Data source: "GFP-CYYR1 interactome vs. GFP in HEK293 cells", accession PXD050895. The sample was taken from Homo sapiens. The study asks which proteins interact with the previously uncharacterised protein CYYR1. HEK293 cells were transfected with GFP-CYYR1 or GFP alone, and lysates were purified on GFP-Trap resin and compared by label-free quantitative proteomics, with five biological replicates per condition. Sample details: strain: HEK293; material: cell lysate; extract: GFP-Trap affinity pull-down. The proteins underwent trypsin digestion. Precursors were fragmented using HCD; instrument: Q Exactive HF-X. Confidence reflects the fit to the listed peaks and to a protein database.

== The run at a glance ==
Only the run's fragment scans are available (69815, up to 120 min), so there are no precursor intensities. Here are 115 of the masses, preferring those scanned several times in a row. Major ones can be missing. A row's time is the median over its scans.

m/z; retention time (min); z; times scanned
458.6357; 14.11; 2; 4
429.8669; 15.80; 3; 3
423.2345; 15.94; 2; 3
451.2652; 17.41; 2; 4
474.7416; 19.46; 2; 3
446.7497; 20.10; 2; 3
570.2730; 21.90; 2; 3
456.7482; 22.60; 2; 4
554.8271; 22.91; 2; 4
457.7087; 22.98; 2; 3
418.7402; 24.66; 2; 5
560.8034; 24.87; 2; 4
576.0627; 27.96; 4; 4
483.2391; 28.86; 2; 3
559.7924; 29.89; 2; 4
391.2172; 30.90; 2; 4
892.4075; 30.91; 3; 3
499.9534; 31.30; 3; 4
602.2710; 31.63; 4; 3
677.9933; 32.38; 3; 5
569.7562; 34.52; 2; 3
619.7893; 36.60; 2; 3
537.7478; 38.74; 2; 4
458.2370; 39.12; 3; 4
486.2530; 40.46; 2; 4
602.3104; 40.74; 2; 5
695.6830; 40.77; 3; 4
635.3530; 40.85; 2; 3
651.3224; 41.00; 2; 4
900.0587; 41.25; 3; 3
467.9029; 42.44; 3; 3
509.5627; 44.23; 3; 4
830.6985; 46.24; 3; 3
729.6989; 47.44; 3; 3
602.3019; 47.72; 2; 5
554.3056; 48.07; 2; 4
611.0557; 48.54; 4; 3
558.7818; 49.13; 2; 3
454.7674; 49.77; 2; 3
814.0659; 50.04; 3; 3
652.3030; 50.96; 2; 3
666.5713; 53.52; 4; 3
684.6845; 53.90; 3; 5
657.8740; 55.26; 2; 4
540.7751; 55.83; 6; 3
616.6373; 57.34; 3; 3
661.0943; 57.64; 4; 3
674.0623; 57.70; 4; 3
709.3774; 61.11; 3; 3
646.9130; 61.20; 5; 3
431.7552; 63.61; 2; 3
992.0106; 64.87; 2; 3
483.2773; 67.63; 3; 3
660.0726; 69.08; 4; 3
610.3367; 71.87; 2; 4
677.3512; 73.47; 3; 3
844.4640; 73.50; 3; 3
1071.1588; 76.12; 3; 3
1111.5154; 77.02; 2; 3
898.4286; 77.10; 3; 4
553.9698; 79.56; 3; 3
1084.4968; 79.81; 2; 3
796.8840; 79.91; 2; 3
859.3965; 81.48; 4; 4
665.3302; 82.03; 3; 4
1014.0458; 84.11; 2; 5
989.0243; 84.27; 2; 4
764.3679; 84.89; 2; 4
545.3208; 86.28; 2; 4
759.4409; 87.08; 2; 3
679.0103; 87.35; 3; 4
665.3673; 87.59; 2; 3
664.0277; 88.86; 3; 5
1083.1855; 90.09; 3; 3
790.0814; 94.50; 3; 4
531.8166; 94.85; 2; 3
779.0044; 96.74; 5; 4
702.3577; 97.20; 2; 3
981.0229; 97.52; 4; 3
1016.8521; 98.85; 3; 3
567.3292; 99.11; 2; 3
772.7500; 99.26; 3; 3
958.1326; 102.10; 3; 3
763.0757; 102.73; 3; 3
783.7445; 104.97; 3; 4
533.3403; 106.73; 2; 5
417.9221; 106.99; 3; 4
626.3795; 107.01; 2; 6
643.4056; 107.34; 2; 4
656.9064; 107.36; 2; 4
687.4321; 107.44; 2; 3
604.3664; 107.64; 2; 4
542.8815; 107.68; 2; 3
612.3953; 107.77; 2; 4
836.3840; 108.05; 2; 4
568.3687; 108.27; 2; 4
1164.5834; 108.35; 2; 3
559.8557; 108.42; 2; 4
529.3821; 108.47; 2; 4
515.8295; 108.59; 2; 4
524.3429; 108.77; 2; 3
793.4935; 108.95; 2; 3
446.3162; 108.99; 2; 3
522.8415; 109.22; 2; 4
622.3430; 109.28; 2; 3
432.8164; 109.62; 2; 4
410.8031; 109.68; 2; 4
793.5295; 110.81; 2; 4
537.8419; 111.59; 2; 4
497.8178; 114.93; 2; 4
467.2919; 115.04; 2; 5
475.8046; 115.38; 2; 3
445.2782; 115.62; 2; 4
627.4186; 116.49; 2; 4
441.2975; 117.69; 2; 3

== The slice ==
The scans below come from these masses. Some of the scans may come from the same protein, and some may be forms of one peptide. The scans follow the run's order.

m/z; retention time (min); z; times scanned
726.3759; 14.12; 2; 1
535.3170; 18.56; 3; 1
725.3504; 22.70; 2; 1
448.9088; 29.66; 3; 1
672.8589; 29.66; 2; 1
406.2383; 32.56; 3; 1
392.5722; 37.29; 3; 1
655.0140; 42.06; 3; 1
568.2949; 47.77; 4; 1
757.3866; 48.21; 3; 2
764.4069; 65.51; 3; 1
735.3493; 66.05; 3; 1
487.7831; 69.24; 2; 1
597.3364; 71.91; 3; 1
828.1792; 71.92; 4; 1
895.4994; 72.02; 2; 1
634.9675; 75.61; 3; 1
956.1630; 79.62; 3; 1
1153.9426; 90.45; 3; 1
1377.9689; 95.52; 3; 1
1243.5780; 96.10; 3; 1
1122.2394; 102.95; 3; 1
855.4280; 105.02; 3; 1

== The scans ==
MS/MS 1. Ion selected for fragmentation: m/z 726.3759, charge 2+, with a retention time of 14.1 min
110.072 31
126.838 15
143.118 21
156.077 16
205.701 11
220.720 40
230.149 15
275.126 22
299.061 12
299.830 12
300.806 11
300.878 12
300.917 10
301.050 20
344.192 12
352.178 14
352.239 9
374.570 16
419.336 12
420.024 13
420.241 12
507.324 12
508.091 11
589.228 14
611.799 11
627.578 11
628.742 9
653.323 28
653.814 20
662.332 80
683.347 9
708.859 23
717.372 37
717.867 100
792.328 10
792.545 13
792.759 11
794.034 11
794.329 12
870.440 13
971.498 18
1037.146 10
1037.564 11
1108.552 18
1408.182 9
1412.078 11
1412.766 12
Rank 1: SK[+14.0157]NHTTHNQSRK
How sure: 90%
Other possibilities: none
From: Large ribosomal subunit protein eL29 (RPL29, P47914)
Matched peaks:
110.072  immonium H
230.149  b2
344.192  b3
611.799  y10++
653.323  b11++
683.347  b6
717.372  prec-H2O++
717.867  prec-NH3++
870.440  y7
971.498  y8
1108.552  y9

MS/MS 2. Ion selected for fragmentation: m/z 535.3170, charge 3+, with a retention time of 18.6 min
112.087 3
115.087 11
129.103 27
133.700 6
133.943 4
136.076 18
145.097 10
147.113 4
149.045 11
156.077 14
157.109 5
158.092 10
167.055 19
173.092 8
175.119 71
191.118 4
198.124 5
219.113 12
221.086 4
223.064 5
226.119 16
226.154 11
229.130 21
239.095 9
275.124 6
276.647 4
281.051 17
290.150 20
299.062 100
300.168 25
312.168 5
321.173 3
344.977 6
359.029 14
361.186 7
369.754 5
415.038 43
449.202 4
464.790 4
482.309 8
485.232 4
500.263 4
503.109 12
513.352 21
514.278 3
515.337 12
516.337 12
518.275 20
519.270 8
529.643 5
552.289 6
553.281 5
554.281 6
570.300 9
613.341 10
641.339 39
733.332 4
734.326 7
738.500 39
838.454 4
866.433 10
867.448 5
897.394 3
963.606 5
Rank 1: RAPASSAPQPKPLKR
How sure: 90%
Other possibilities: none
From: Leucine-rich repeat-containing protein 41 (LRRC41, Q15345)
Matched peaks:
112.087  immonium R-NH3
157.109  y1-H2O
158.092  y1-NH3
175.119  y1
276.647  b6-H2O++
312.168  b7-H2O++
321.173  b7++
361.186  b8-NH3++
369.754  y6++
482.309  y8++
513.352  y4
529.643  prec-NH3+++
552.289  b6-H2O
570.300  b6
613.341  a7
641.339  b7
738.500  y6
963.606  y8

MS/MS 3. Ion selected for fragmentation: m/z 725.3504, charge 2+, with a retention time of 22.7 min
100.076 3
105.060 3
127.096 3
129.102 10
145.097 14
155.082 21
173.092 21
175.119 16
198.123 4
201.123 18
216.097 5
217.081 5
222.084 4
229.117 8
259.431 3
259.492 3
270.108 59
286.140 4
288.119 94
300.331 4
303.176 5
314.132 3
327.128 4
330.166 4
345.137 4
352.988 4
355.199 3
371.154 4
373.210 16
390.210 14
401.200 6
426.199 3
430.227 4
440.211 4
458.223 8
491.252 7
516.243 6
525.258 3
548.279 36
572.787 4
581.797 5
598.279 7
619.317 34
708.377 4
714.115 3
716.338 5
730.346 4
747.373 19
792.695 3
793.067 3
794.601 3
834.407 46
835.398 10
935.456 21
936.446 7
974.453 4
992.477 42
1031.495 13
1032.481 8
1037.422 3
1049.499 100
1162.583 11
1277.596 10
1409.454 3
Rank 1: ATDLGGTSQAGTSQR
How sure: 99%
Other possibilities: none
From: Zinc finger CCCH-type antiviral protein 1 (ZC3HAV1, Q7Z2W4)
Matched peaks:
145.097  a2
155.082  b2-H2O
173.092  b2
175.119  y1
201.123  internal DL-CO
216.097  internal SQ
217.081  internal TD
229.117  internal DL
270.108  b3-H2O
286.140  internal DLG
288.119  b3
303.176  y2
330.166  internal TDL
373.210  a4
390.210  y3
401.200  b4
430.227  a5
440.211  b5-H2O
458.223  b5
491.252  y4
516.243  y11-H2O++
525.258  y11++
548.279  y5
572.787  y12-H2O++
581.797  y12++
598.279  b7-H2O
619.317  y6
716.338  prec-H2O++
730.346  y7-NH3
747.373  y7
834.407  y8
935.456  y9
992.477  y10
1031.495  y11-H2O
1032.481  y11-NH3
1049.499  y11
1162.583  y12
1277.596  y13

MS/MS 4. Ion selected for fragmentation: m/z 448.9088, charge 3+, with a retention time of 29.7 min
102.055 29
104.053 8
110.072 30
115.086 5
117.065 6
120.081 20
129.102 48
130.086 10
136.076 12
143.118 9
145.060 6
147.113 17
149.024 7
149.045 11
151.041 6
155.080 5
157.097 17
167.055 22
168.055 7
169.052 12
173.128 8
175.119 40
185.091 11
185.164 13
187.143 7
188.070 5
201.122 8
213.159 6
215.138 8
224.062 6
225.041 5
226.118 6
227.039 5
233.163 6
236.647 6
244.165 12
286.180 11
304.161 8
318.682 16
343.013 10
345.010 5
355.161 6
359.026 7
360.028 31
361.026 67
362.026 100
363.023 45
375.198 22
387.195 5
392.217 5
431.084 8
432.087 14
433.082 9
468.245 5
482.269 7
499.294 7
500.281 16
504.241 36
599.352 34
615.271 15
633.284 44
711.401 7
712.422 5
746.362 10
Rank 1: GSNKLVIEEAER
How sure: 99%
Other possibilities: none
From: T-complex protein 1 subunit delta (CCT4, P50991)
Matched peaks:
102.055  immonium E
117.065  a2
145.060  b2
175.119  y1
304.161  y2
375.198  y3
387.195  b4
482.269  b5-H2O
500.281  b5
504.241  y4
599.352  b6
615.271  y5-H2O
633.284  y5
712.422  b7
746.362  y6

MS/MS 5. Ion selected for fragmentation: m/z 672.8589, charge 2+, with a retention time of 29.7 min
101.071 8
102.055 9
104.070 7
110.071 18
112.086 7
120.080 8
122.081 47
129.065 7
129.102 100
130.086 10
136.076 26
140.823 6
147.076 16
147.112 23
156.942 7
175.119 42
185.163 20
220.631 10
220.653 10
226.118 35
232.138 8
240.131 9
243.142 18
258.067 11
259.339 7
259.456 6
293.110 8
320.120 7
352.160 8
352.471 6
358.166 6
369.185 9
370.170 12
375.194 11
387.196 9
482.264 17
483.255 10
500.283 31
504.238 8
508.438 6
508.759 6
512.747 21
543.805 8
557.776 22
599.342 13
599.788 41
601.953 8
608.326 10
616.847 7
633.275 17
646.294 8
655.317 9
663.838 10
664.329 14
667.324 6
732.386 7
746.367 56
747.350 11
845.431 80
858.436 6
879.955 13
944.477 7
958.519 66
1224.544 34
The same neutral mass as scan 4, at another charge and at about the same time. Shared peaks include scan 4's b4, b5, b6, y1, y3, y4, y5 and y6.
Rank 1: GSNKLVIEEAER
How sure: 99%
Other possibilities: none
From: T-complex protein 1 subunit delta (CCT4, P50991)
Matched peaks:
102.055  immonium E
112.086  immonium R-NH3
175.119  y1
358.166  y3-NH3
369.185  b4-H2O
370.170  b4-NH3
375.194  y3
387.196  b4
482.264  b5-H2O
483.255  b5-NH3
500.283  b5
504.238  y4
543.805  y9++
599.342  b6
633.275  y5
663.838  prec-H2O++
664.329  prec-NH3++
746.367  y6
845.431  y7
958.519  y8

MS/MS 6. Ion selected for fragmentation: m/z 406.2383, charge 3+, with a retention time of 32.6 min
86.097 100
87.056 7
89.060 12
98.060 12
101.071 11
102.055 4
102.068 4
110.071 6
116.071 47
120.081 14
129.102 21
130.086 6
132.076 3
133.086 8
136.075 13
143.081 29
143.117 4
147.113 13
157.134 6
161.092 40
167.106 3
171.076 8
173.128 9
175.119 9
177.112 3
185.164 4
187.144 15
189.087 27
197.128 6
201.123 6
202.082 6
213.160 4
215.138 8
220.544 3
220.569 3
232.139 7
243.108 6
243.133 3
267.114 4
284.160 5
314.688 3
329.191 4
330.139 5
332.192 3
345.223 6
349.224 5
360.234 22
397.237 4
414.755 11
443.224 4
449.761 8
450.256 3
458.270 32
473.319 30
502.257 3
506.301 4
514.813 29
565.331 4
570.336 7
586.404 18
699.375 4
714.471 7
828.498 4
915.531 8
Rank 1: STLSNQLLGRK
How sure: 99%
Other possibilities: none
From: GTPase Era, mitochondrial (ERAL1, O75616)
Matched peaks:
86.097  immonium L/I
87.056  immonium N
101.071  immonium Q
129.102  y1-H2O
130.086  y1-NH3
147.113  y1
161.092  a2
171.076  b2-H2O
173.128  internal LS-CO
187.144  internal TL-CO
189.087  b2
197.128  internal TL-H2O
201.123  internal LS
202.082  internal SN
215.138  internal TL
243.108  internal NQ
284.160  b3-H2O
330.139  internal SNQ
349.224  y6-NH3++
360.234  y3
414.755  y7++
443.224  internal LSNQ
449.761  y8-NH3++
458.270  y8++
473.319  y4
506.301  y9-NH3++
514.813  y9++
565.331  y10++
586.404  y5
828.498  y7
915.531  y8

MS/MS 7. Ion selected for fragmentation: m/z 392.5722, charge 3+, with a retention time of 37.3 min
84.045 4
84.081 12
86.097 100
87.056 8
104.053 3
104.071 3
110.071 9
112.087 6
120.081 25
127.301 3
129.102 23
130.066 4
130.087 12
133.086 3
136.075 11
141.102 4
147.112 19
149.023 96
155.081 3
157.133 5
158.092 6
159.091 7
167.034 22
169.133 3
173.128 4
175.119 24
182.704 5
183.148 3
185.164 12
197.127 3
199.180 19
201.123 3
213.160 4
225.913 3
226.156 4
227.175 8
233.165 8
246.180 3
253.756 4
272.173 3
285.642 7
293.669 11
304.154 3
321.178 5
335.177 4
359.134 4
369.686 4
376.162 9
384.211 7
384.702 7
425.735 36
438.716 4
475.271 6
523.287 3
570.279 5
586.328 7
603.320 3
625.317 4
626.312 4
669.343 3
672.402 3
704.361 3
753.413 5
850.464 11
Rank 1: LLVPKESYVK
How sure: 99%
Other possibilities: none
From: GTPase Era, mitochondrial (ERAL1, O75616)
Matched peaks:
84.045  immonium E-H2O
84.081  immonium K-NH3
86.097  immonium L/I
129.102  y1-H2O
130.087  y1-NH3
136.075  immonium Y
147.112  y1
199.180  a2
227.175  b2
246.180  y2
304.154  y5-H2O++
425.735  y7++
475.271  y8++
625.317  y5
704.361  internal PKESYV
753.413  y6
850.464  y7

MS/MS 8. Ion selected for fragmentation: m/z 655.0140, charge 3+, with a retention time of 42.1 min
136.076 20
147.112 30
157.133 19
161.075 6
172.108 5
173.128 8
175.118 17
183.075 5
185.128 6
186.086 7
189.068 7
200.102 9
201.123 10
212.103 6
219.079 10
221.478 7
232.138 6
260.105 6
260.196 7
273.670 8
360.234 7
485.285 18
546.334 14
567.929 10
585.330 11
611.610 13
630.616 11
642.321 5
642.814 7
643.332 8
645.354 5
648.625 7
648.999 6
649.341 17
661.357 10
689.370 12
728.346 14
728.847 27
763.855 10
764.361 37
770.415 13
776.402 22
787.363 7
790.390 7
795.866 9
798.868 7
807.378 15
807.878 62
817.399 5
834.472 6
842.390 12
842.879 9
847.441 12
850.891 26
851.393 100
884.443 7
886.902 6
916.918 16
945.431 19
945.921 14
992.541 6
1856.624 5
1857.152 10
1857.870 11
Rank 1: TDRIVGQNSGTSMKDLLK
How sure: 90%
Other possibilities: none
From: Threonine synthase-like 1 (THNSL1, Q8IYQ7)
Matched peaks:
147.112  y1
260.196  y2
585.330  b5
648.999  prec-H2O+++
649.341  prec-NH3+++
770.415  b7
787.363  b15-NH3++
795.866  b15++
834.472  y7
884.443  b8
992.541  y9

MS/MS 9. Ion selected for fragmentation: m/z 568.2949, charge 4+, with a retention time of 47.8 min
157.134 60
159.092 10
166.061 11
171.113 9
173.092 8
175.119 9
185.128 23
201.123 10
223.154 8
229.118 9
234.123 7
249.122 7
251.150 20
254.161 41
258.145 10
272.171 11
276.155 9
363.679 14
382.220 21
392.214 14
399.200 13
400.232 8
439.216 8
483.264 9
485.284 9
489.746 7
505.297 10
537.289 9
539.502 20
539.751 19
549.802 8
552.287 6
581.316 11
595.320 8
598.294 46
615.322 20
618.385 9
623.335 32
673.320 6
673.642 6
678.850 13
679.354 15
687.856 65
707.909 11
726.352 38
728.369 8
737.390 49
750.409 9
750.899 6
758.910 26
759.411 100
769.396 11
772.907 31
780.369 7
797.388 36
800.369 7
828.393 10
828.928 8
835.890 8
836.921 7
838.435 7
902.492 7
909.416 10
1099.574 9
Rank 1: RPQTDQAVEFFIRDKYEK
How sure: 99%
Other possibilities: none
From: Stromal membrane-associated protein 1 (SMAP1, Q8IYB5)
Matched peaks:
171.113  internal AV
201.123  internal VE-CO
229.118  internal VE
254.161  b2
258.145  y2-H2O
276.155  y2
363.679  b6++
382.220  b3
399.200  b7++
400.232  internal RDK
439.216  y3
483.264  b4
549.802  y8++
598.294  b5
623.335  y9++
678.850  y10-H2O++
679.354  y10-H2O++ M+1
687.856  y10++
726.352  b6
737.390  y11++
769.396  a7
772.907  y12++
780.369  b7-NH3
797.388  b7
838.435  y6

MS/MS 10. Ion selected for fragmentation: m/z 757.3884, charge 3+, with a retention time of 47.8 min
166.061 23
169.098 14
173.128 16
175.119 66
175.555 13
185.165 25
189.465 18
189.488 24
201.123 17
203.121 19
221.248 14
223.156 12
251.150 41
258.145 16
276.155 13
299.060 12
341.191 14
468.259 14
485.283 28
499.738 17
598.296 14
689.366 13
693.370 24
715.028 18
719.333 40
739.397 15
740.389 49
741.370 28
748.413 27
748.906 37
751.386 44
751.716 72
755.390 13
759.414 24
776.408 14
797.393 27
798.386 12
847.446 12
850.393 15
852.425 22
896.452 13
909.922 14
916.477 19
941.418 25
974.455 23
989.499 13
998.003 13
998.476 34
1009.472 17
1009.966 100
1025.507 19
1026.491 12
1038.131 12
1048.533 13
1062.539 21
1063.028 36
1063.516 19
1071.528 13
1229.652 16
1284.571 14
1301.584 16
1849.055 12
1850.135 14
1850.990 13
The same neutral mass as scan 9, at another charge and at about the same time. The peaks in common include that scan's b5, b7 and y2.
Rank 1: RPQTDQAVEFFIRDKYEK
How sure: 90%
Other possibilities: none
From: Stromal membrane-associated protein 1 (SMAP1, Q8IYB5)
Matched peaks:
258.145  y2-H2O
276.155  y2
598.296  b5
751.386  prec-H2O+++
751.716  prec-NH3+++
797.393  b7
852.425  b14++
896.452  b8
916.477  b15++
989.499  b16-NH3++
998.003  b16++
1025.507  b9
1048.533  y17-H2O++
1062.539  b17++

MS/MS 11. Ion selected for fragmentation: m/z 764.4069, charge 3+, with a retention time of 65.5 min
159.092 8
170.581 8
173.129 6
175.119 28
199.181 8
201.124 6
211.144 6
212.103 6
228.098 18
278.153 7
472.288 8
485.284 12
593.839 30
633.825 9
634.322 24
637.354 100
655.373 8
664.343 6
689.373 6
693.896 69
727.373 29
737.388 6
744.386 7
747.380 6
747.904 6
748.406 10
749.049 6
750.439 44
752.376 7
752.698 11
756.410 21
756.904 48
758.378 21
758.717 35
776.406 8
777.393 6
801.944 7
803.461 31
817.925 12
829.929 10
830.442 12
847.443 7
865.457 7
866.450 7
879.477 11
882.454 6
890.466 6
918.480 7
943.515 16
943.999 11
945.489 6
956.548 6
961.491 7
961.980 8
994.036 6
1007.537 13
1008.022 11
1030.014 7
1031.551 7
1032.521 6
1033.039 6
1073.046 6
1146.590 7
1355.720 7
Rank 1: DVIRRPTFVPQWYVQQMK
How sure: 90%
Other possibilities: none
From: Zinc finger CCCH-type antiviral protein 1 (ZC3HAV1, Q7Z2W4)
Matched peaks:
159.092  immonium W
278.153  y2
655.373  b11++
727.373  y11++
748.406  b12++
829.929  b13++
879.477  b14++
943.515  b15++
1007.537  b16++
1073.046  b17++

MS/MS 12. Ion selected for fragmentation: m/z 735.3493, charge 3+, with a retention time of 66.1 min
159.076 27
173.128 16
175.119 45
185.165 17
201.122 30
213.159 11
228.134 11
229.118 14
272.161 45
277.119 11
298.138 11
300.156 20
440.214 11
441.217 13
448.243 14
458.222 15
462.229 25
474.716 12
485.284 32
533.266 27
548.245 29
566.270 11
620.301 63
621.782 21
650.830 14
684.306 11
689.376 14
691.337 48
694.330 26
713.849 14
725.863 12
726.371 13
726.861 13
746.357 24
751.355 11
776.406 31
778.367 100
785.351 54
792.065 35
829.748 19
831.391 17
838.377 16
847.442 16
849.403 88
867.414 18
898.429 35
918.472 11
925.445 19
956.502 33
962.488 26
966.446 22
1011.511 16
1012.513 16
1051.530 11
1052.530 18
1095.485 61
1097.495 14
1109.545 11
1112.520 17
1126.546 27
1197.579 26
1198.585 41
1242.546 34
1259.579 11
Rank 1: DRFFQGSQEFLASASASAER
How sure: 99%
Other possibilities: none
From: Zinc finger CCCH-type antiviral protein 1 (ZC3HAV1, Q7Z2W4)
Matched peaks:
159.076  internal AS
175.119  y1
272.161  internal LAS
277.119  internal EF
462.229  y4
474.716  b8-H2O++
533.266  y5
548.245  b9++
566.270  b4
620.301  y6
621.782  b10++
691.337  y7
694.330  b5
713.849  b12++
751.355  b6
778.367  y8
831.391  y9-H2O
838.377  b7
849.403  y9
962.488  y10
966.446  b8
1095.485  b9
1109.545  y11
1242.546  b10

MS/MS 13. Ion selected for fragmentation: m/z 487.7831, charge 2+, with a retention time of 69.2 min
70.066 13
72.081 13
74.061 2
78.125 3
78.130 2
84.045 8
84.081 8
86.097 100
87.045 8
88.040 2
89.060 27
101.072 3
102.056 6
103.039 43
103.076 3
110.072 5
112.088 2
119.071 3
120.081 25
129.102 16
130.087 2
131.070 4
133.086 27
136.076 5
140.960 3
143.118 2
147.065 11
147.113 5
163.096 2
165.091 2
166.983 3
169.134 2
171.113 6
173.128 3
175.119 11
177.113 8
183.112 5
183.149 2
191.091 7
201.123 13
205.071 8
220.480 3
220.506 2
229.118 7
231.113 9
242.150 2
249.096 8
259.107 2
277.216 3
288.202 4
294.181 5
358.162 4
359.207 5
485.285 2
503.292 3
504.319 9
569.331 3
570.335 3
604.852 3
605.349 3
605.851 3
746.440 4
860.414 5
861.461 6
Rank 1: LDELPIFK
How sure: 99%
Other possibilities: none
From: Histone-lysine N-methyltransferase SETD2 (SETD2, Q9BYW2)
Matched peaks:
70.066  immonium P
84.045  immonium E-H2O
84.081  immonium K-NH3
86.097  immonium L/I
88.040  immonium D
102.056  immonium E
120.081  immonium F
129.102  y1-H2O
130.087  y1-NH3
147.113  y1
201.123  a2
229.118  b2
294.181  y2
358.162  b3
504.319  y4
746.440  y6
861.461  y7

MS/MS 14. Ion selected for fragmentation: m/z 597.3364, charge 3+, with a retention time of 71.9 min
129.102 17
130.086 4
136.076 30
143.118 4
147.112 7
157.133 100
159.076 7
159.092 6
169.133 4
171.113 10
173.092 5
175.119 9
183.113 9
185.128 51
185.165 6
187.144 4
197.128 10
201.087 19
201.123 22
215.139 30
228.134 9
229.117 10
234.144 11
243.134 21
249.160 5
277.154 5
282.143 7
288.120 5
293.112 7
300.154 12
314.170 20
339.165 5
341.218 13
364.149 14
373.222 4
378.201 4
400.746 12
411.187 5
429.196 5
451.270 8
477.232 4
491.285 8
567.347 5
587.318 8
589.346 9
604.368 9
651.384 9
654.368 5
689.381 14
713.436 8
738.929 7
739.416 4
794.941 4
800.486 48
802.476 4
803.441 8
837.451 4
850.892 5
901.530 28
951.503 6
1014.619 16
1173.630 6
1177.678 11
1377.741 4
Rank 1: ALEVAEYLTPVLKESK
How sure: 99%
Other possibilities: none
From: Ubiquitin-like-conjugating enzyme ATG3 (ATG3, Q9NT62)
Matched peaks:
129.102  y1-H2O
130.086  y1-NH3
136.076  immonium Y
143.118  internal VA-CO
147.112  y1
157.133  a2
169.133  internal PV-CO
171.113  internal VA
173.092  y3-H2O++
185.128  b2
187.144  internal LT-CO
197.128  internal PV
201.087  internal AE
201.123  internal EV-CO
215.139  internal LT
229.117  internal EV
234.144  y2
243.134  internal LE
249.160  internal YL-CO
277.154  internal YL
282.143  internal EVA-H2O
293.112  internal EY
300.154  internal EVA
314.170  b3
364.149  internal AEY
378.201  internal YLT
400.746  y7++
429.196  internal EVAE
451.270  y8++
477.232  internal AEYL
491.285  y4
567.347  internal PVLKE
589.346  y10++
604.368  y5
689.381  y12++
738.929  y13++
800.486  y7
803.441  y14++
901.530  y8
1014.619  y9
1177.678  y10
1377.741  y12

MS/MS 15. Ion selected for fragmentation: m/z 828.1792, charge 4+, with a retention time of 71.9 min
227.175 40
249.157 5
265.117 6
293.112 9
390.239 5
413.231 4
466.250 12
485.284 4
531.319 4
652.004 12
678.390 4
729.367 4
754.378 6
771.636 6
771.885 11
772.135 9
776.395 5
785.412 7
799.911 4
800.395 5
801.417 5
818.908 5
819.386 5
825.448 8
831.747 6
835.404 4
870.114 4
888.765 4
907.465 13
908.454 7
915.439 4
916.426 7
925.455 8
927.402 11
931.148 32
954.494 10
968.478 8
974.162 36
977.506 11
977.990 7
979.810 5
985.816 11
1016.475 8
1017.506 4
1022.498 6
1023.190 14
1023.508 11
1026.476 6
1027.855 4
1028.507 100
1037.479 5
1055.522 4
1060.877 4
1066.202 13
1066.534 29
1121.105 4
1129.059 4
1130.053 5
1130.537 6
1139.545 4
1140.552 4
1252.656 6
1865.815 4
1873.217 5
Rank 1: LLYEANLPENFRRPQTDQAVEFFIRDK
How sure: 99%
Other possibilities: none
From: Stromal membrane-associated protein 1 (SMAP1, Q8IYB5)
Matched peaks:
227.175  b2
265.117  internal YE-CO
293.112  internal YE
390.239  b3
413.231  y6++
531.319  y4
678.390  y5
729.367  b18+++
771.636  y25++++
771.885  y25++++ M+1
772.135  y25++++ M+2
799.911  b13-H2O++
825.448  y6
831.747  y20+++
907.465  y22+++
931.148  y23+++
954.494  y7
974.162  y24+++
1028.507  y25+++
1066.202  y26+++
1066.534  y26+++ M+1
1129.059  b19++
1139.545  b10-H2O
1140.552  b10-NH3
1252.656  y10

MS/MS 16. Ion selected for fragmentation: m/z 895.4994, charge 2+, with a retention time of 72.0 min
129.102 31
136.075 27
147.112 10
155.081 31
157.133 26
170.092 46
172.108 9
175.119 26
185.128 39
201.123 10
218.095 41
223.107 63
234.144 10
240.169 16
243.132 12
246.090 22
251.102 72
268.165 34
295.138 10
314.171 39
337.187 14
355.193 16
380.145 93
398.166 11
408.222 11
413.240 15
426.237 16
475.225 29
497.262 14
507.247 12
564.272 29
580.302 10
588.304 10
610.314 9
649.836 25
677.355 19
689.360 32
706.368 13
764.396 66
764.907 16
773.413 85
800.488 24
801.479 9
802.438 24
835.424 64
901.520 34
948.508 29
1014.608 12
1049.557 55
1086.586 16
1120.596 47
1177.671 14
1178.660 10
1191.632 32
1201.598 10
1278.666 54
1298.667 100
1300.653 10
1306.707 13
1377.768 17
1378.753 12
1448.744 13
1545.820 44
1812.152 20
Same neutral mass as scan 14, at another charge and at about the same time. Shared peaks include scan 14's b3, y1, y2, y7, y8, y9, y10 and y12.
Rank 1: ALEVAEYLTPVLKESK
How sure: 99%
Other possibilities: none
From: Ubiquitin-like-conjugating enzyme ATG3 (ATG3, Q9NT62)
Matched peaks:
129.102  y1-H2O
136.075  immonium Y
147.112  y1
157.133  a2
185.128  b2
234.144  y2
314.171  b3
413.240  b4
800.488  y7
901.520  y8
1014.608  y9
1177.671  y10
1306.707  y11
1377.768  y12

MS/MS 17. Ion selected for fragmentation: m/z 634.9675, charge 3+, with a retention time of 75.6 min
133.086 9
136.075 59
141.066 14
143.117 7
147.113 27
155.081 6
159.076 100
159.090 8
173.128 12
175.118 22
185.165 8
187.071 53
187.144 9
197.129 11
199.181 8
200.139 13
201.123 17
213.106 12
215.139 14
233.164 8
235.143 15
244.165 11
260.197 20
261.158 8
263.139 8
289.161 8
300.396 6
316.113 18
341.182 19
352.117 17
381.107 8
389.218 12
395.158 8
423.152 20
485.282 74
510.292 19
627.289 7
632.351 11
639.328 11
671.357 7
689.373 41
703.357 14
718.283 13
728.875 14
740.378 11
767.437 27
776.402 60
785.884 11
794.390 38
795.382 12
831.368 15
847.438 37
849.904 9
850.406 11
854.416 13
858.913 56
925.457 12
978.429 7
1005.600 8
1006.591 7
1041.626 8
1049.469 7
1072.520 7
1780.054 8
Rank 1: DAEMDRIFANTESYLK
How sure: 99%
Other possibilities: none
From: Nuclear cap-binding protein subunit 1 (NCBP1, Q09161)
Matched peaks:
136.075  immonium Y
147.113  y1
159.076  a2
187.071  b2
233.164  internal IF-CO
260.197  y2
261.158  internal IF
316.113  b3
510.292  y4
639.328  y5
671.357  y11++
718.283  b6
728.875  y12++
740.378  y6
785.884  y13-NH3++
794.390  y13++
831.368  b7
849.904  y14-H2O++
850.406  y14-NH3++
854.416  y7
858.913  y14++
925.457  y8
978.429  b8
1049.469  b9
1072.520  y9

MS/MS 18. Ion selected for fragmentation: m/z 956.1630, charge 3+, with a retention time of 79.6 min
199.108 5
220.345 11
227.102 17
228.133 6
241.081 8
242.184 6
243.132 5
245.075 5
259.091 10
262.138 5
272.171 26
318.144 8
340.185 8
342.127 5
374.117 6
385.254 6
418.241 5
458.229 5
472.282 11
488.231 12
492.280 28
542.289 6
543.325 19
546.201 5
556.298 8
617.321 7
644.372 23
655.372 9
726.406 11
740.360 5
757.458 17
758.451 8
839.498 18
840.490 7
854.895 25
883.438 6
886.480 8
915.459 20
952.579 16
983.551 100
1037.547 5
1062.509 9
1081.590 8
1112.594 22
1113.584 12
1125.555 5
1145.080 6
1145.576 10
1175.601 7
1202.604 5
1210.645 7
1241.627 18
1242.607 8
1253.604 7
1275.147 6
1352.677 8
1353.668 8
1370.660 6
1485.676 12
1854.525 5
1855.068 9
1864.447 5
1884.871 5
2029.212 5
Rank 1: VAM[+15.9949]FLTDSNNIKEVLLFPAMKPEDK
How sure: 90%
Other possibilities: none
From: Lysine--tRNA ligase (KARS1, Q15046)
Matched peaks:
262.138  y2
318.144  b3
458.229  y8++
488.231  y4
740.360  b13++
915.459  y8
1062.509  y9
1145.080  y20++
1145.576  y20++ M+1
1175.601  y10
1275.147  y22++

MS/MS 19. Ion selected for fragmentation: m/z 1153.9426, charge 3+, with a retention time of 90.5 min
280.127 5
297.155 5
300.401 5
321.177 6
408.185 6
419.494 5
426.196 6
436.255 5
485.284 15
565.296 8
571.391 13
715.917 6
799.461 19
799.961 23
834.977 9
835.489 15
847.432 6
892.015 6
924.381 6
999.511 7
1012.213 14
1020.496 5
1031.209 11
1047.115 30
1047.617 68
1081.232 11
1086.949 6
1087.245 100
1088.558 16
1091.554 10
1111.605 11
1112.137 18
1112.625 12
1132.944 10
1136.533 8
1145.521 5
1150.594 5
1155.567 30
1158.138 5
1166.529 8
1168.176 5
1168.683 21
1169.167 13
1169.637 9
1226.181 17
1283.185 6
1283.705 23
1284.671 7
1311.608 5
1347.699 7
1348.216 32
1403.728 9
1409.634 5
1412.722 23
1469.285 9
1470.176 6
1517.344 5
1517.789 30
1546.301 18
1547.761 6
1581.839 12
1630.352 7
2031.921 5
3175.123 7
Rank 1: EAPAGPLEEDDLEPLTLAPAPAPRPPQ[+0.9840]DLIGLR
How sure: 80%
Other possibilities: none
From: Symplekin (SYMPK, Q92797), if the peptide is right
Matched peaks:
280.127  b3-H2O
297.155  internal APAG
408.185  b5-H2O
426.196  b5
436.255  internal PAGPL
565.296  internal PAGPLE
571.391  y5
715.917  y13++
799.961  y15++
835.489  y16++
892.015  y17++
1047.617  y20++
1087.245  y31+++
1112.137  y21++
1168.683  y22++
1226.181  y23++
1283.705  y24++
1348.216  y25++
1403.728  y26-H2O++
1412.722  y26++
1469.285  y27++
1517.789  y28++
1546.301  y29++
1581.839  y30++
1630.352  y31++

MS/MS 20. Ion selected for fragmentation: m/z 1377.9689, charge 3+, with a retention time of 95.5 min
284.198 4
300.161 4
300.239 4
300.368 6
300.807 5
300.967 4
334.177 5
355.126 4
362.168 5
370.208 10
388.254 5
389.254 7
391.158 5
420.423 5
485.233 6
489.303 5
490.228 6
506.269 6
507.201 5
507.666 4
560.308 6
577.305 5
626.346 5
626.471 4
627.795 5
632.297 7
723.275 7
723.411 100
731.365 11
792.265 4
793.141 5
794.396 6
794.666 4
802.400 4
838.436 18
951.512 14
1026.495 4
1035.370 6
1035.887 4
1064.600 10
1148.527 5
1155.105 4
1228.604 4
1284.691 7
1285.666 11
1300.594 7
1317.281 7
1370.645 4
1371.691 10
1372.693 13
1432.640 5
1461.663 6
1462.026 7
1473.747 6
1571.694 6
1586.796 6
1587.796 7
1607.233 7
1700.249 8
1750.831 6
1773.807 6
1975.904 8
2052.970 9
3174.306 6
Rank 1: unassigned

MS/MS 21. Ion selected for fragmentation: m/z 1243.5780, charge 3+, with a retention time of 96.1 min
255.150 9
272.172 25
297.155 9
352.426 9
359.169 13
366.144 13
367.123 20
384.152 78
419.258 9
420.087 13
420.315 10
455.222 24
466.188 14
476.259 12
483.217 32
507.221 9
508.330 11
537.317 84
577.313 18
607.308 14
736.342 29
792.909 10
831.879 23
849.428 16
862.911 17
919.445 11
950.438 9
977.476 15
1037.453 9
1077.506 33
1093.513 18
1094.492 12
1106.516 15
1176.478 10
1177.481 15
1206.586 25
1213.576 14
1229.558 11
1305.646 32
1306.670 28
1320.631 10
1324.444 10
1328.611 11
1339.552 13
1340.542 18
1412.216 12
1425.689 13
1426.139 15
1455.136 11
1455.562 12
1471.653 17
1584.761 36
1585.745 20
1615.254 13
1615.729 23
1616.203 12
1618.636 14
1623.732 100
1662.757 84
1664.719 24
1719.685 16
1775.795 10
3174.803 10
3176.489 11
Rank 1: DNPGVPGNAGPPSHIIGDEEIPENCLEQLEMGFPR
How sure: 90%
Other possibilities: none
From: Leucine-rich repeat-containing protein 41 (LRRC41, Q15345)
Matched peaks:
272.172  y2
366.144  b4-H2O
367.123  b4-NH3
384.152  b4
455.222  a5
466.188  b5-NH3
476.259  y4
483.217  b5
607.308  y5
736.342  y6
831.879  y14++
849.428  y7
977.476  y8
1094.492  y19-H2O++
1106.516  y9
1328.611  y23++
1425.689  y25++
1615.254  y30-NH3++
1623.732  y30++
1662.757  y14

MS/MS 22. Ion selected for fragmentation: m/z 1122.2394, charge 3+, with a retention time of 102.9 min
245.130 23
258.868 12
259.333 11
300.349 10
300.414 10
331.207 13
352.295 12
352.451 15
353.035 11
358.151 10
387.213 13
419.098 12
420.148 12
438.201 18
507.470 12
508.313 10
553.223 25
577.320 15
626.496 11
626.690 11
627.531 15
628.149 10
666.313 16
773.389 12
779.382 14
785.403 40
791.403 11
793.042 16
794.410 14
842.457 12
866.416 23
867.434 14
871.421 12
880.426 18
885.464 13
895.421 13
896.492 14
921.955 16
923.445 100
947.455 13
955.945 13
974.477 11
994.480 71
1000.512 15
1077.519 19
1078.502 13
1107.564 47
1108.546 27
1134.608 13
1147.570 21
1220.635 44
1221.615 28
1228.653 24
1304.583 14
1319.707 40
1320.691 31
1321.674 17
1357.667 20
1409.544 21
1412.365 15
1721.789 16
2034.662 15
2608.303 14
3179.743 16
Rank 1: MLVELSKAQDIEAGDGTTSVVIIAGSLLDSCTK
How sure: 90%
Other possibilities: none
From: T-complex protein 1 subunit delta (CCT4, P50991)
Matched peaks:
245.130  b2
438.201  y4
553.223  y5
666.313  y6
779.382  y7
866.416  y8
871.421  b17-NH3++
921.955  b18-NH3++
923.445  y9
994.480  y10
1107.564  y11
1220.635  y12
1221.615  b24++
1228.653  b11
1319.707  y13
1357.667  b12

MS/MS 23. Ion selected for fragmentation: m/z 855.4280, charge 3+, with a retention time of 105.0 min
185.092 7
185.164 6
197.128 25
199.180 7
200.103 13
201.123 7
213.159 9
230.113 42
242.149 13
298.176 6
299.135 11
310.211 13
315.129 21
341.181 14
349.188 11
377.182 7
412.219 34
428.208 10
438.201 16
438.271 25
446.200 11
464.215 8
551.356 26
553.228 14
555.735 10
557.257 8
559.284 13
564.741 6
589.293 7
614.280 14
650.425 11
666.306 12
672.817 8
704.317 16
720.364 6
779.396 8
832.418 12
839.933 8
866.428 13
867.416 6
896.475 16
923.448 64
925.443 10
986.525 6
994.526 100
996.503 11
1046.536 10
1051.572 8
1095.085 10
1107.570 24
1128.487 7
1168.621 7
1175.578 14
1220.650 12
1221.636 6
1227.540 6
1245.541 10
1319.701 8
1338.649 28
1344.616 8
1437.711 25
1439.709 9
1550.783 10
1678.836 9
Compared with scan 22, this peptide measures about 800.43 Da lighter. The peaks in common include scan 22's y4, y5, y6, y7, y8, y9, y11 and y12.
Rank 1: AQDIEAGDGTTSVVIIAGSLLDSCTK
How sure: 99%
Other possibilities: none
From: T-complex protein 1 subunit delta (CCT4, P50991)
Matched peaks:
200.103  b2
242.149  internal IAG
315.129  b3
438.201  y4
553.228  y5
557.257  b5
666.306  y6
779.396  y7
866.428  y8
923.448  y9
1107.570  y11
1128.487  b12-H2O
1220.650  y12
1227.540  b13-H2O
1344.616  b14
1439.709  b15-H2O
Probable second peptide in the scan: TGAFSIPVIQIVYETLKDQQEGK, charge 3, m/z 855.45; its peaks: b3 230.113, b4 377.182, b5 464.215, y5 589.293, y6 704.317, y7 832.418, y11 1338.649, y12 1437.711

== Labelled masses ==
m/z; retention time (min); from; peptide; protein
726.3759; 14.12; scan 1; SK[+14.0157]NHTTHNQSRK; RPL29
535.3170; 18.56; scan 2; RAPASSAPQPKPLKR; LRRC41
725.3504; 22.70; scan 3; ATDLGGTSQAGTSQR; ZC3HAV1
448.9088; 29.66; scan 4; GSNKLVIEEAER; CCT4
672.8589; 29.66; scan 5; GSNKLVIEEAER; CCT4
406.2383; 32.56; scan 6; STLSNQLLGRK; ERAL1
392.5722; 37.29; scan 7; LLVPKESYVK; ERAL1
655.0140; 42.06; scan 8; TDRIVGQNSGTSMKDLLK; THNSL1
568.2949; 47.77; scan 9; RPQTDQAVEFFIRDKYEK; SMAP1
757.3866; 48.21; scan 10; RPQTDQAVEFFIRDKYEK; SMAP1
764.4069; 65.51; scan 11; DVIRRPTFVPQWYVQQMK; ZC3HAV1
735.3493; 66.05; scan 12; DRFFQGSQEFLASASASAER; ZC3HAV1
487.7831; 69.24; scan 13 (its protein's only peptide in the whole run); LDELPIFK; SETD2 (rests on one peptide)
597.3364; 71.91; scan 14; ALEVAEYLTPVLKESK; ATG3
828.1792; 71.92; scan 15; LLYEANLPENFRRPQTDQAVEFFIRDK; SMAP1
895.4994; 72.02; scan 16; ALEVAEYLTPVLKESK; ATG3
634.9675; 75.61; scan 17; DAEMDRIFANTESYLK; NCBP1
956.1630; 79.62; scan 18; VAM[+15.9949]FLTDSNNIKEVLLFPAMKPEDK; KARS1
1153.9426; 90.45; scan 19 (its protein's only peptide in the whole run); EAPAGPLEEDDLEPLTLAPAPAPRPPQ[+0.9840]DLIGLR (uncertain); SYMPK, if the peptide is right (rests on one peptide)
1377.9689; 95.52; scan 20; unlabelled; -
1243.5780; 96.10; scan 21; DNPGVPGNAGPPSHIIGDEEIPENCLEQLEMGFPR; LRRC41
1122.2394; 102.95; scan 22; MLVELSKAQDIEAGDGTTSVVIIAGSLLDSCTK; CCT4
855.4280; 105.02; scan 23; AQDIEAGDGTTSVVIIAGSLLDSCTK; CCT4

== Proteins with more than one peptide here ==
- Scans 2 and 21: 2 peptides of Leucine-rich repeat-containing protein 41 (LRRC41, Q15345). These scans cover residues 376-390 and 564-598 of its 812 residues.
- Scans 3, 11 and 12: 3 peptides of Zinc finger CCCH-type antiviral protein 1 (ZC3HAV1, Q7Z2W4). These scans cover residues 251-270, 315-329 and 678-695 of its 902 residues.
- Scans 4, 5, 22 and 23: 3 peptides of T-complex protein 1 subunit delta (CCT4, P50991). These scans cover residues 90-122 and 392-403 of its 539 residues.
- Scans 6 and 7: 2 peptides of GTPase Era, mitochondrial (ERAL1, O75616). These scans cover residues 127-137 and 389-398 of its 437 residues.
- Scans 9, 10 and 15: 2 peptides of Stromal membrane-associated protein 1 (SMAP1, Q8IYB5). These scans cover residues 96-125 of its 467 residues.